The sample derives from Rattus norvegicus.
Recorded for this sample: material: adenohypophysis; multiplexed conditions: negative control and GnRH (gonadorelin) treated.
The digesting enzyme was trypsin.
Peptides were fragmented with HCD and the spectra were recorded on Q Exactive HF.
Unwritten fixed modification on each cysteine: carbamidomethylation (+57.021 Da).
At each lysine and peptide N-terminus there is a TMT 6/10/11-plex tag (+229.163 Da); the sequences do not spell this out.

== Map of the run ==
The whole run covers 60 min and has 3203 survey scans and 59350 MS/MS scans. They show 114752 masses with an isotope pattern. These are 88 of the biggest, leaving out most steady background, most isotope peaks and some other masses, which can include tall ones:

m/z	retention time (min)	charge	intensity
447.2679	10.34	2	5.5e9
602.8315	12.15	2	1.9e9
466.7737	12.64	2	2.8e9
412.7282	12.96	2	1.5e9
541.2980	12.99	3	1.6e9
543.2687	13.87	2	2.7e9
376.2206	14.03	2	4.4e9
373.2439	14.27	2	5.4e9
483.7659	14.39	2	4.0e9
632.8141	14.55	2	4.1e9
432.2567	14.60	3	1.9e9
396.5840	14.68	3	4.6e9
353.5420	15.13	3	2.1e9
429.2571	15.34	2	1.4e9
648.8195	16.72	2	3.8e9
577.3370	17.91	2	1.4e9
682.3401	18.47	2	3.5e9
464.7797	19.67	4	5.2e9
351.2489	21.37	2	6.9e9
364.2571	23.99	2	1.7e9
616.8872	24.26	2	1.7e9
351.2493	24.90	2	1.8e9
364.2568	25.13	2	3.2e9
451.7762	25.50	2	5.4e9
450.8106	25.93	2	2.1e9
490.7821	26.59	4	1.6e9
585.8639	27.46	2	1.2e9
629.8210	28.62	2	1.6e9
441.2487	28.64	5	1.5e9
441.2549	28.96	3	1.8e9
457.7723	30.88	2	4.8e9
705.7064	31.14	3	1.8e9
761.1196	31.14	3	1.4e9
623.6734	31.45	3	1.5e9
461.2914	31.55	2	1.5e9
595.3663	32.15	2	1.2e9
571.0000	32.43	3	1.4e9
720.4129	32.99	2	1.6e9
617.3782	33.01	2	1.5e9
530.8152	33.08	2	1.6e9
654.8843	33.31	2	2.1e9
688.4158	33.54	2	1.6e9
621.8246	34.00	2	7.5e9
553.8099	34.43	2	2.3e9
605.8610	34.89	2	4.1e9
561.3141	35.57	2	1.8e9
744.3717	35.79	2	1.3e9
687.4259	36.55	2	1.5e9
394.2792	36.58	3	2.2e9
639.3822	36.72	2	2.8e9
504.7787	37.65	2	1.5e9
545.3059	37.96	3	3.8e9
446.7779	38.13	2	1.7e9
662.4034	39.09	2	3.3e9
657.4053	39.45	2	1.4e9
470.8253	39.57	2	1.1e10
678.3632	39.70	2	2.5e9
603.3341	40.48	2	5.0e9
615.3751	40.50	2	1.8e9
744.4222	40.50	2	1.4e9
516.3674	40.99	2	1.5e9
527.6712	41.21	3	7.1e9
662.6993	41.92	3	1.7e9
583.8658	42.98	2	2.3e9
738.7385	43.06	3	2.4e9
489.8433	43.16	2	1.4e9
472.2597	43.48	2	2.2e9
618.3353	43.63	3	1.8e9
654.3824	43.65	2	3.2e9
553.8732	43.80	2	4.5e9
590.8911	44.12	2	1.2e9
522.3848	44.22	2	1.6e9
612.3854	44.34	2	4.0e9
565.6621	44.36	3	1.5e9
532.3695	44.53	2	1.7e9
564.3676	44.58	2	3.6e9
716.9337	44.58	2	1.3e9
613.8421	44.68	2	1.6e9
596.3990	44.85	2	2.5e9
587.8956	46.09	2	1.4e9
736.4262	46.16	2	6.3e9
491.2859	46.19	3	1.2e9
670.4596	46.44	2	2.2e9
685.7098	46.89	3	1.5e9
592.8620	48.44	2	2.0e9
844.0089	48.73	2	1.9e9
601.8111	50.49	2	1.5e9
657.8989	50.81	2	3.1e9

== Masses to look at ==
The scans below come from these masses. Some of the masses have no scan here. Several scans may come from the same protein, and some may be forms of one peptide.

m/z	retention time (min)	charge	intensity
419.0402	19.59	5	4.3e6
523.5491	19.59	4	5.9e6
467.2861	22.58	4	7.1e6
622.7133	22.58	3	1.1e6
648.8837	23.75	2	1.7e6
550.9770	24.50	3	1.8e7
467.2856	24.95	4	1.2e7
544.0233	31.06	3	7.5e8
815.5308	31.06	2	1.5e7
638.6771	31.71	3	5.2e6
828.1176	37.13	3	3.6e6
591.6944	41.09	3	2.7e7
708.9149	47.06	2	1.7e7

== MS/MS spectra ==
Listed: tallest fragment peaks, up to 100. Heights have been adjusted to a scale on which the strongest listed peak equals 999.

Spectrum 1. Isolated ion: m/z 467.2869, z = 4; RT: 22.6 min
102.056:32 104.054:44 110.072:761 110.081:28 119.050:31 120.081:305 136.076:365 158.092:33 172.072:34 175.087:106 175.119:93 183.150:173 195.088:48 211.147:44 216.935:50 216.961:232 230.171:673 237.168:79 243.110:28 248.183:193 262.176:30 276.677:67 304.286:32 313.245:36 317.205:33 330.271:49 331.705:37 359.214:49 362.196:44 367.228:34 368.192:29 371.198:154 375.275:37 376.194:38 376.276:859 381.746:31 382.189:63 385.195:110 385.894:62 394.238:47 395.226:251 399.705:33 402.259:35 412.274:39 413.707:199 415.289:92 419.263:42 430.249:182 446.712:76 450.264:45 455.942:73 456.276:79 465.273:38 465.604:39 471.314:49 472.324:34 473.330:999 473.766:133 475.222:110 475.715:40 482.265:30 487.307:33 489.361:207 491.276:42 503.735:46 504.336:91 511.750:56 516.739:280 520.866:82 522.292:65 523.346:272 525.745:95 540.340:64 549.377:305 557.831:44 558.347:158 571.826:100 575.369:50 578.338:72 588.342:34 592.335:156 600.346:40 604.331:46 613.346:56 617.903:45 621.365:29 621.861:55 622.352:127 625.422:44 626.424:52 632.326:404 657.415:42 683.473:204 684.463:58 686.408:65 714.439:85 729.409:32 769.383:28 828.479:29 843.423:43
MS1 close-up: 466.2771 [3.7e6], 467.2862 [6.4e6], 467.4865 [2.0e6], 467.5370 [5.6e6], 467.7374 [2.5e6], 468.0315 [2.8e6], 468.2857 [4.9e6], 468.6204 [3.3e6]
Putative peptide: EAW(+15.99)HGKPLPK [0.90]
From: Transketolase (Tkt, P50137)
Ions assigned: y1 (376.276); y2 (473.330); y2^2 (237.168); y4 (683.473); y5^2 (520.866); y6^2 (549.377); y7^2 (617.903); y7^3 (412.274); b1 (359.214); b2 (430.249); b3 (632.326); b4 (769.383); b4^2 (385.195); b5^2 (413.707); b6^2 (592.335); b6^3 (395.226); b8^3 (465.273); b4-H2O^2 (376.194); a2 (402.259); a3 (604.331); int HG (195.088); int GK (415.289); int GKPL (625.422); immonium E (102.056); immonium H (110.072); whole tag (230.171); b8^3 iso1 (465.604)

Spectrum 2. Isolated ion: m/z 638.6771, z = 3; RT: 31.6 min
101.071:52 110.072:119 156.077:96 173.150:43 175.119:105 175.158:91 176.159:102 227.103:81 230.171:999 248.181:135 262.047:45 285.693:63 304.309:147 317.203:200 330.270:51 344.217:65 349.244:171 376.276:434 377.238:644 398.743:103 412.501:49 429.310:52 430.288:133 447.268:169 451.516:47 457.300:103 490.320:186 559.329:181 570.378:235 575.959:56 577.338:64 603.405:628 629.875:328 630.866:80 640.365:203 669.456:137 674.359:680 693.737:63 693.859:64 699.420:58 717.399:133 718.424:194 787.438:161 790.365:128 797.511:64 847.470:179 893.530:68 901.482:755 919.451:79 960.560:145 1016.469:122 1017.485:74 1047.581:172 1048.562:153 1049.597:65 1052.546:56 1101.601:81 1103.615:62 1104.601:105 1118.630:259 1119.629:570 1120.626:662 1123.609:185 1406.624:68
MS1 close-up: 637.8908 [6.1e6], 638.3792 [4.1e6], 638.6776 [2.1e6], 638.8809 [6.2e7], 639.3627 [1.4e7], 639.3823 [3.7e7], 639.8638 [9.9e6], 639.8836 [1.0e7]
Putative peptide: NILVQTPESESPQSR [0.90]
From: E3 ubiquitin-protein ligase TRIM9 (Trim9, Q91ZY8)
Ions assigned: y1 (175.119); y7 (790.365); y9 (1016.469); b1 (344.217); b2 (457.300); b3 (570.378); b4 (669.456); b5 (797.511); a2 (429.310); immonium Q (101.071); whole tag (230.171)

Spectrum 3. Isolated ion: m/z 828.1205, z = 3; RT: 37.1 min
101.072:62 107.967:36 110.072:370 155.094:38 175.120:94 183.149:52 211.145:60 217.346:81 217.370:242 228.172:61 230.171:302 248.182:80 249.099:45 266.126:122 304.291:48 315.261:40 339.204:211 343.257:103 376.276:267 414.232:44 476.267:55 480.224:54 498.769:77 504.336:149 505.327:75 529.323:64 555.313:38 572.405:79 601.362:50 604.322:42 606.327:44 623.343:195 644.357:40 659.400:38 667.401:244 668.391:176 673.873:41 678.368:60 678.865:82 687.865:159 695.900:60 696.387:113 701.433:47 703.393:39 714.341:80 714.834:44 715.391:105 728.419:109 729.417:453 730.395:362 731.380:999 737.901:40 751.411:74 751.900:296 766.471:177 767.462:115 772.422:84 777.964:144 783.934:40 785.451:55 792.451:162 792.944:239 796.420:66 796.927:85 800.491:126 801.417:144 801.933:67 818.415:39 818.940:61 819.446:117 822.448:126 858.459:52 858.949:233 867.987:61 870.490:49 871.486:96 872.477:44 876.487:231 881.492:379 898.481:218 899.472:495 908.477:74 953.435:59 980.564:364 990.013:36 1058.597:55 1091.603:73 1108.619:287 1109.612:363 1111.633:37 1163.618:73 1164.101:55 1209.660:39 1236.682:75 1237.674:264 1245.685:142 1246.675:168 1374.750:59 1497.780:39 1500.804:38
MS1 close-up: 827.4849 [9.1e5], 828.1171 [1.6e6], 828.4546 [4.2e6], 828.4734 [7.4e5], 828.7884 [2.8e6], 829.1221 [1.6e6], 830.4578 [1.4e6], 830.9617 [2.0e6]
Putative peptide: LGQ(+0.98)SDPAPLQHQVDVYQK [0.95]
From: Transketolase (Tkt, P50137)
Ions assigned: y1 (376.276); y2 (504.336); y3 (667.401); y4 (766.471); y5 (881.492); y6 (980.564); y7 (1108.619); y8 (1245.685); y8^2 (623.343); y11^2 (792.451); y13^2 (876.487); b1 (343.257); b3 (529.323); b5 (731.380); b7 (899.472); b9 (1109.612); b10 (1237.674); b11 (1374.750); b11^2 (687.865); b12^2 (751.900); b13^2 (801.417); b14^2 (858.949); b15^2 (908.477); b16^2 (990.013); y9-H2O^2 (678.368); y11-NH3^2 (783.934); y12-NH3^2 (819.446); y13-NH3^2 (867.987); b5-NH3 (714.341); b9-H2O (1091.603); b11-H2O^2 (678.865); a1 (315.261); precursor-NH3^3 (822.448); int PL-CO (183.149); int PL (211.145); int QH (266.126); int PLQ (339.204); int PLQH (476.267); int HQVD (480.224); int PLQHQ (604.322); int PAPLQH (644.357); int PLQHQV (703.393); immonium Q (101.072); immonium H (110.072); whole tag (230.171)

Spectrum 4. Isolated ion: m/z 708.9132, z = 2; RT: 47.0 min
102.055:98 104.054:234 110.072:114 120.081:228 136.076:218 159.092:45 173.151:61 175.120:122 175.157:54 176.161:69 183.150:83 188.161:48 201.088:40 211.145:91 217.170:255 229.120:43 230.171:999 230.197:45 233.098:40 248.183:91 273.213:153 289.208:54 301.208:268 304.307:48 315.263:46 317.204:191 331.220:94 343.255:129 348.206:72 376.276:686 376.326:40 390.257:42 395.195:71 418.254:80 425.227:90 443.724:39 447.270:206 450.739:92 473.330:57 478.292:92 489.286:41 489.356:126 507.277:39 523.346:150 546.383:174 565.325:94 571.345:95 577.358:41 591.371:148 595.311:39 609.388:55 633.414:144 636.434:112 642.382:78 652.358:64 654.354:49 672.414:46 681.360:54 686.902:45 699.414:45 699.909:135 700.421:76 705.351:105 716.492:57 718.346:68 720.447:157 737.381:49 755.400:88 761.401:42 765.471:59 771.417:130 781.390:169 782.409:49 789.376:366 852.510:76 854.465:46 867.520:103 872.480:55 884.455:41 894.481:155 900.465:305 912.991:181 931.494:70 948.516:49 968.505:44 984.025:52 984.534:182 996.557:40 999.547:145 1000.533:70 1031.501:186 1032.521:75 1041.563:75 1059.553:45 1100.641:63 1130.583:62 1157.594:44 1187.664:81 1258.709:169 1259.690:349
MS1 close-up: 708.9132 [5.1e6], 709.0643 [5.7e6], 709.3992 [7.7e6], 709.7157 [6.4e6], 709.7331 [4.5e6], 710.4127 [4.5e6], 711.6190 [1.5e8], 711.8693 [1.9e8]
Putative peptide: STFSELFK [0.99]
From: Transketolase (Tkt, P50137)
Ions assigned: y1 (376.276); y2 (523.346); y3 (636.434); y4 (765.471); y5 (852.510); y7 (1100.641); b1 (317.204); b2 (418.254); b3 (565.325); b4 (652.358); b5 (781.390); b6 (894.481); b7 (1041.563); a1 (289.208); a2 (390.257); precursor-H2O^2 (699.909); immonium E (102.055); immonium F (120.081); whole tag (230.171)

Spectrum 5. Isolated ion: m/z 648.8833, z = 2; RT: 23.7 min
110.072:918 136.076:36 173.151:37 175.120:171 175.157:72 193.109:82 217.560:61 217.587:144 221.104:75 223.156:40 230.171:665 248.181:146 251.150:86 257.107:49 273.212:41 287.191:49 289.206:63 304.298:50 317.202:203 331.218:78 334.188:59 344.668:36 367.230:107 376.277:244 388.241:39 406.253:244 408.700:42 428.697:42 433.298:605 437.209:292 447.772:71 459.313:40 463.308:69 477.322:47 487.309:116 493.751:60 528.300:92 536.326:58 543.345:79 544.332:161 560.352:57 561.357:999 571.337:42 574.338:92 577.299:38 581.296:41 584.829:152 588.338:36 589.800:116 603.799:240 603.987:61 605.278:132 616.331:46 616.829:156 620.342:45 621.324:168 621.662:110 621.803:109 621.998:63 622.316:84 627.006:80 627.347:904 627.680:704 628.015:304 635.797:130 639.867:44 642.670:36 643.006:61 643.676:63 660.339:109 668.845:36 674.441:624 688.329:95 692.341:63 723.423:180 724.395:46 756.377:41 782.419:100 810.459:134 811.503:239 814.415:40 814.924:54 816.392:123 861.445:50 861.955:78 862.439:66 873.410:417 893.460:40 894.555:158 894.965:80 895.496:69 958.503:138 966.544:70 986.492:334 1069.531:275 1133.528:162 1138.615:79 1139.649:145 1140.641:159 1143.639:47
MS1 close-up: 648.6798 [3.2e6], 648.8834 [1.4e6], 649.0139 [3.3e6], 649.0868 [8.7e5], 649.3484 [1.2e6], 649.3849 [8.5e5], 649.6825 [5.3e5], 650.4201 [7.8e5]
Putative peptide: TGVSPYSK [0.90]
From: E3 ubiquitin-protein ligase TRIM9 (Trim9, Q91ZY8)
Ions assigned: y1 (376.277); y2 (463.308); y4 (723.423); y5 (810.459); y7 (966.544); b1 (331.218); b2 (388.241); b3 (487.309); b4 (574.338); a3 (459.313); immonium Y (136.076); whole tag (230.171)

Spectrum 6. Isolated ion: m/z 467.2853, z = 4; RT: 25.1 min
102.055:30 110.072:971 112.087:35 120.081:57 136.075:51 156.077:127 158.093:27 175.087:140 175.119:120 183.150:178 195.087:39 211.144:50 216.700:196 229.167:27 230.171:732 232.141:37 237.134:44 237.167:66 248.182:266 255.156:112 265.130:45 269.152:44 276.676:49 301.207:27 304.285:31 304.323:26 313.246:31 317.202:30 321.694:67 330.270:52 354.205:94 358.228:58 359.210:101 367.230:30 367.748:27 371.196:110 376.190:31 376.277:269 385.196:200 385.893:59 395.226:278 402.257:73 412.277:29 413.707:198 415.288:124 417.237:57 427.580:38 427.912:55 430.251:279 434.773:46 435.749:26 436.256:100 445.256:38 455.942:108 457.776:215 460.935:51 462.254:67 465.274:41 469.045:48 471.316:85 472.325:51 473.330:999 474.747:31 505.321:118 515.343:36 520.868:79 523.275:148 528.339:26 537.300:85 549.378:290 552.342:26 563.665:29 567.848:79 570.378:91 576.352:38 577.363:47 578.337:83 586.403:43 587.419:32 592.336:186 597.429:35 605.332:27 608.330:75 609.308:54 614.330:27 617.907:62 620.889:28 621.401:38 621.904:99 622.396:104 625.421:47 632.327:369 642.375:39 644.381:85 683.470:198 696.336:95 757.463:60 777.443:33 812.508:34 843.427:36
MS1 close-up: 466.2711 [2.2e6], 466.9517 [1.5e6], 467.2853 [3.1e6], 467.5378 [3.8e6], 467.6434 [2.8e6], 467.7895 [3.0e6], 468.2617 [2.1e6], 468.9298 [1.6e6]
Same precursor as scan 1, but 3 min later. The peaks in common include scan 1's y1, y2, y2^2, y4, y5^2, y6^2, y7^2 and y7^3.
Putative peptide: EAW(+15.99)HGKPLPK [0.90]
From: Transketolase (Tkt, P50137)
Ions assigned: y1 (376.277); y2 (473.330); y2^2 (237.167); y4 (683.470); y5^2 (520.868); y6^2 (549.378); y7^2 (617.907); y7^3 (412.277); b1 (359.210); b2 (430.251); b3 (632.327); b4^2 (385.196); b5^2 (413.707); b6^2 (592.336); b6^3 (395.226); b7^3 (427.580); b8^3 (465.274); b4-H2O^2 (376.190); a2 (402.257); int PL-CO (183.150); int HG (195.087); int PL (211.144); int GK (415.288); int GKPL (625.421); immonium E (102.055); immonium H (110.072); whole tag (230.171); b7^3 iso1 (427.912)

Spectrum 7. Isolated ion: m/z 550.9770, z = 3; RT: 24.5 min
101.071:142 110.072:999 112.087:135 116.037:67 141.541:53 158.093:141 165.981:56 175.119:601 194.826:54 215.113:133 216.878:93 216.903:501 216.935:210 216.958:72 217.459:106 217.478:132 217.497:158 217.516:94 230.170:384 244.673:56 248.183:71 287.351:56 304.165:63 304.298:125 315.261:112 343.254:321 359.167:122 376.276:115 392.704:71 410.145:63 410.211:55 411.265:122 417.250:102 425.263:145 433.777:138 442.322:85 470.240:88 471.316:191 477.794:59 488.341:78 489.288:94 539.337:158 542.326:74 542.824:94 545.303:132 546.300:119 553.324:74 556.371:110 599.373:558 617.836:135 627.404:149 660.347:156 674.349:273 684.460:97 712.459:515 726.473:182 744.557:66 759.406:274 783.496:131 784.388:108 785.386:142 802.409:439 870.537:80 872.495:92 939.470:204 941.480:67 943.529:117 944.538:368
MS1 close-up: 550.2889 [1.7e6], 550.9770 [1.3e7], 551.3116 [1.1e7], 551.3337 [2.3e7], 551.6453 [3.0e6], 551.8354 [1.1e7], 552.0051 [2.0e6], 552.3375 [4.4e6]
Putative peptide: LQQLHQQELER [0.99]
From: GRIP and coiled-coil domain-containing protein 1 (Gcc1, A6IEA5)
Ions assigned: y1 (175.119); y2 (304.165); y3 (417.250); y5 (674.349); y6 (802.409); y7 (939.470); y7^2 (470.240); b1 (343.254); b2 (471.316); b3 (599.373); b4 (712.459); b5^2 (425.263); b6^2 (489.288); b7^2 (553.324); b8^2 (617.836); y1-NH3 (158.093); y6-H2O (784.388); y6-NH3 (785.386); y6-H2O^2 (392.704); a1 (315.261); a4 (684.460); precursor-NH3^3 (545.303); immonium Q (101.071); immonium H (110.072); immonium R-NH3 (112.087); whole tag (230.170)
Another precursor seems to contribute: LVNAVGSGR, 2+, precursor 551.33. Ions: b2 (442.322); y6 (546.300); b3 (556.371); b4 (627.404); y7 (660.347); b5 (726.473); b6 (783.496)

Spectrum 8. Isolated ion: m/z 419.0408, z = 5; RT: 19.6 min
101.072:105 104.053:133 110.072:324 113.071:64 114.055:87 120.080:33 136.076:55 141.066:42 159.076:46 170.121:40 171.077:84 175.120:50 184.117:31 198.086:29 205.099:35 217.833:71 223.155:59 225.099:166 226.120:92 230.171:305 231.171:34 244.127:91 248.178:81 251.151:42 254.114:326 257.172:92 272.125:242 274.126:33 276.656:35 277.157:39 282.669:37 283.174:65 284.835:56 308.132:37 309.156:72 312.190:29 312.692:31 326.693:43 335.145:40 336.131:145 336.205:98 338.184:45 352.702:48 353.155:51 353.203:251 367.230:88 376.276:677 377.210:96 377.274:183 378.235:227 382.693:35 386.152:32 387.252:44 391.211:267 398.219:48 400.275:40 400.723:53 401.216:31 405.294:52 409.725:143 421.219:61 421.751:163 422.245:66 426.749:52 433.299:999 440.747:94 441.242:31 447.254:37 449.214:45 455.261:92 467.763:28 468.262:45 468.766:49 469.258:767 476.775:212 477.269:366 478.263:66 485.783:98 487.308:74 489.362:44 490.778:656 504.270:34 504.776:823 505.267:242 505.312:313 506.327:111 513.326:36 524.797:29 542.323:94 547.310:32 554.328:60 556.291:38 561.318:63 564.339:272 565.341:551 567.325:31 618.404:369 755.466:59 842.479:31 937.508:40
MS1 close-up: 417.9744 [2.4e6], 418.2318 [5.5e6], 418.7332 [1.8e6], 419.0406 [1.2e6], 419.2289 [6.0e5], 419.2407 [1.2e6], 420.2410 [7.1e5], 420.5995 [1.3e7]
Putative peptide: HREEVGALQSHIEK [0.99]
From: GRIP and coiled-coil domain-containing protein 1 (Gcc1, A6IEA5)
Ions assigned: y1 (376.276); y3 (618.404); y4 (755.466); y4^2 (378.235); y5^2 (421.751); y6^2 (485.783); y7^2 (542.323); b1 (367.230); b1^2 (184.117); b3^2 (326.693); b4^2 (391.211); b5^2 (440.747); b6 (937.508); b6^2 (469.258); b7^2 (504.776); b8^2 (561.318); y2-H2O (487.308); y6-H2O^2 (476.775); y6-NH3^2 (477.269); int SHI (338.184); immonium Q (101.072); immonium H (110.072); whole tag (230.171)

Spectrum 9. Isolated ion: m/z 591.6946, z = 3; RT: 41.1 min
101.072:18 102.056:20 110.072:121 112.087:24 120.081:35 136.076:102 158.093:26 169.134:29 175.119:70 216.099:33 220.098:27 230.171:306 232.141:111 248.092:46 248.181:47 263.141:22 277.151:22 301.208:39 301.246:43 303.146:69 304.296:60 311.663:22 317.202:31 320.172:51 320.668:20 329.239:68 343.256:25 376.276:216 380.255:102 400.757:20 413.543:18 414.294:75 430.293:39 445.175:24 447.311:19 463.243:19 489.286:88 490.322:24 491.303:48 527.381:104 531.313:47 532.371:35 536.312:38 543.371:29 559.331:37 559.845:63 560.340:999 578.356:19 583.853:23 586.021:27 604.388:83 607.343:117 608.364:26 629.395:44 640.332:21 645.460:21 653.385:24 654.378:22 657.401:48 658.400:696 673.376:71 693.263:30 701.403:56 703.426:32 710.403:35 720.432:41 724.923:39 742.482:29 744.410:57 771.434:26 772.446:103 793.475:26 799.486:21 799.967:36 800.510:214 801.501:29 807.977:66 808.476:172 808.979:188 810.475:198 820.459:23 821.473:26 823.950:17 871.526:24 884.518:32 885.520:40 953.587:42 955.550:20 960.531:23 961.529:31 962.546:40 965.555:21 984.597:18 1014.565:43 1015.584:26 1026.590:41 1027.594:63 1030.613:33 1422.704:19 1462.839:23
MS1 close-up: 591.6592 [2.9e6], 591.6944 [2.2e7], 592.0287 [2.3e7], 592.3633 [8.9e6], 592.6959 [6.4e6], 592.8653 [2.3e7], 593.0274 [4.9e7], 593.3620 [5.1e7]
Putative peptide: SLENVLEINKR [0.90]
From: Disks large homolog 4 (Dlg4, P31016)
Ions assigned: y1 (175.119); y2 (532.371); y4^2 (380.255); b1 (317.202); b2 (430.293); b3 (559.331); b4 (673.376); b5 (772.446); b6 (885.520); b7 (1014.565); b10^2 (799.967); y1-NH3 (158.093); y3-NH3 (629.395); y4-NH3 (742.482); y5-NH3 (871.526); y6-NH3 (984.597); y10-NH3^2 (720.432); precursor-NH3^3 (586.021); immonium E (102.056); immonium R-NH3 (112.087); whole tag (230.171)

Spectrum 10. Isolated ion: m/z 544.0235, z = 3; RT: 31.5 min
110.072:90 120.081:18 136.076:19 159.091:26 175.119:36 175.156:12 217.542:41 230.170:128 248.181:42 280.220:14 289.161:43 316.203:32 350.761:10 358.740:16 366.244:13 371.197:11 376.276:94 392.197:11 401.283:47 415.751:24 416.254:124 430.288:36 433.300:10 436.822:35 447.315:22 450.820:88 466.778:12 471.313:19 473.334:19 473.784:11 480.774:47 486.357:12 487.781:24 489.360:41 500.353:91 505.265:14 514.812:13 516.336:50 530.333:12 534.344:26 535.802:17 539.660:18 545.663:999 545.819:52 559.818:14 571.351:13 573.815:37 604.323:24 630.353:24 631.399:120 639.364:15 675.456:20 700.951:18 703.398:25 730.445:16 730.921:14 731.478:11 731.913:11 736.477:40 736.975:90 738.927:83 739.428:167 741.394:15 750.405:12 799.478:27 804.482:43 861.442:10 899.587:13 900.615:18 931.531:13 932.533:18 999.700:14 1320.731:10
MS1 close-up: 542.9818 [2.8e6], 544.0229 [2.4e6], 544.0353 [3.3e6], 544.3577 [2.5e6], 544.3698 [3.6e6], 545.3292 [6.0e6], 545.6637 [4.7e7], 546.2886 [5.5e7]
Putative peptide: SGKPAELLK [0.90]
From: Transketolase (Tkt, P50137)
Ions assigned: y1 (376.276); y2 (489.360); b3 (731.478); b3^2 (366.244); b6^2 (514.812); b7^2 (571.351); whole tag (230.170)

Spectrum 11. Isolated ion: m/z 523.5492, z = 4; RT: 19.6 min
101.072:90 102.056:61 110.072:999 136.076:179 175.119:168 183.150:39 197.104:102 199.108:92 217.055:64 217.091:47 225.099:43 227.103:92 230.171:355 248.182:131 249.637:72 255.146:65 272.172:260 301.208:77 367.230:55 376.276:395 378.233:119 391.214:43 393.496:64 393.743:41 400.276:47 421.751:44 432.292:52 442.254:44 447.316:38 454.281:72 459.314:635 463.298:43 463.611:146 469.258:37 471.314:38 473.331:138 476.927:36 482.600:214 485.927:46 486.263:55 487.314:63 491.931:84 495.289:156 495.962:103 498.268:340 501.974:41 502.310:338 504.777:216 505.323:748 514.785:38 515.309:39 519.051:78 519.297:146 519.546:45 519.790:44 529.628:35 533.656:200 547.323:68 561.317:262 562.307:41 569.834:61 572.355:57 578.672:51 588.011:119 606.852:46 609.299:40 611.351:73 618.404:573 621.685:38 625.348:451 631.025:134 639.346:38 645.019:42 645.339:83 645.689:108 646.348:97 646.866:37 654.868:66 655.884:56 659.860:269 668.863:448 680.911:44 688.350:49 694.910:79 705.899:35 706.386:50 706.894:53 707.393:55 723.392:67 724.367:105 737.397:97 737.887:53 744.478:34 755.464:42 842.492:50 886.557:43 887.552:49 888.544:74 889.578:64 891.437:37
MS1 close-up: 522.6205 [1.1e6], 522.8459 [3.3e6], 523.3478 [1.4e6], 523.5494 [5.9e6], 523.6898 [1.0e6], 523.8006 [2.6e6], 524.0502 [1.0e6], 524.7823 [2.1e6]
Same neutral mass as scan 8, at another charge and at about the same time. Shared peaks include that scan's b6^2, b7^2, b8^2, y1, y3, y4, y4^2 and y5^2.
Putative peptide: HREEVGALQSHIEK [0.99]
From: GRIP and coiled-coil domain-containing protein 1 (Gcc1, A6IEA5)
Ions assigned: y1 (376.276); y2 (505.323); y3 (618.404); y4 (755.464); y4^2 (378.233); y5 (842.492); y5^2 (421.751); y10^2 (655.884); b1 (367.230); b4^2 (391.214); b6^2 (469.258); b7^2 (504.777); b8^2 (561.317); b9^2 (625.348); b10^2 (668.863); b11^2 (737.397); b11^3 (491.931); b12^3 (529.628); y2-H2O (487.314); b10-H2O^2 (659.860); precursor-H2O^4 (519.051); precursor-NH3^4 (519.297); int SH-CO (197.104); int SH (225.099); immonium Q (101.072); immonium E (102.056); immonium H (110.072); whole tag (230.171); precursor-NH3^4 iso1 (519.546)

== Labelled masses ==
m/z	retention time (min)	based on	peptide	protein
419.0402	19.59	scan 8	HREEVGALQSHIEK	Gcc1
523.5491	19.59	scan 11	HREEVGALQSHIEK	Gcc1
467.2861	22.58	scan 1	EAW(+15.99)HGKPLPK	Tkt
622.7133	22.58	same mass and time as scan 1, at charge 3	EAW(+15.99)HGKPLPK	Tkt
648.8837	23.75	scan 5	TGVSPYSK	Trim9
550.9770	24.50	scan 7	LQQLHQQELER	Gcc1
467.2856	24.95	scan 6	EAW(+15.99)HGKPLPK	Tkt
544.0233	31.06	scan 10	SGKPAELLK	Tkt
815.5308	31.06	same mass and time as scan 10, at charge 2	SGKPAELLK	Tkt
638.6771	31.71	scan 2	NILVQTPESESPQSR	Trim9
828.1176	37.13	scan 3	LGQ(+0.98)SDPAPLQHQVDVYQK	Tkt
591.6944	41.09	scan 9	SLENVLEINKR	Dlg4
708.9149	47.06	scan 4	STFSELFK	Tkt

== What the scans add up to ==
- Scans 1, 3, 4, 6 and 10: 4 peptides of Transketolase (Tkt, P50137). These scans cover residues 187-204, 255-264, 345-352 and 595-603 of its 623 residues.
- Scans 2 and 5: 2 peptides of E3 ubiquitin-protein ligase TRIM9 (Trim9, Q91ZY8). These scans cover residues 36-50 and 519-526 of its 710 residues.
- Scans 7, 8 and 11: 2 peptides of GRIP and coiled-coil domain-containing protein 1 (Gcc1, A6IEA5). These scans cover residues 559-569 and 698-711 of its 778 residues.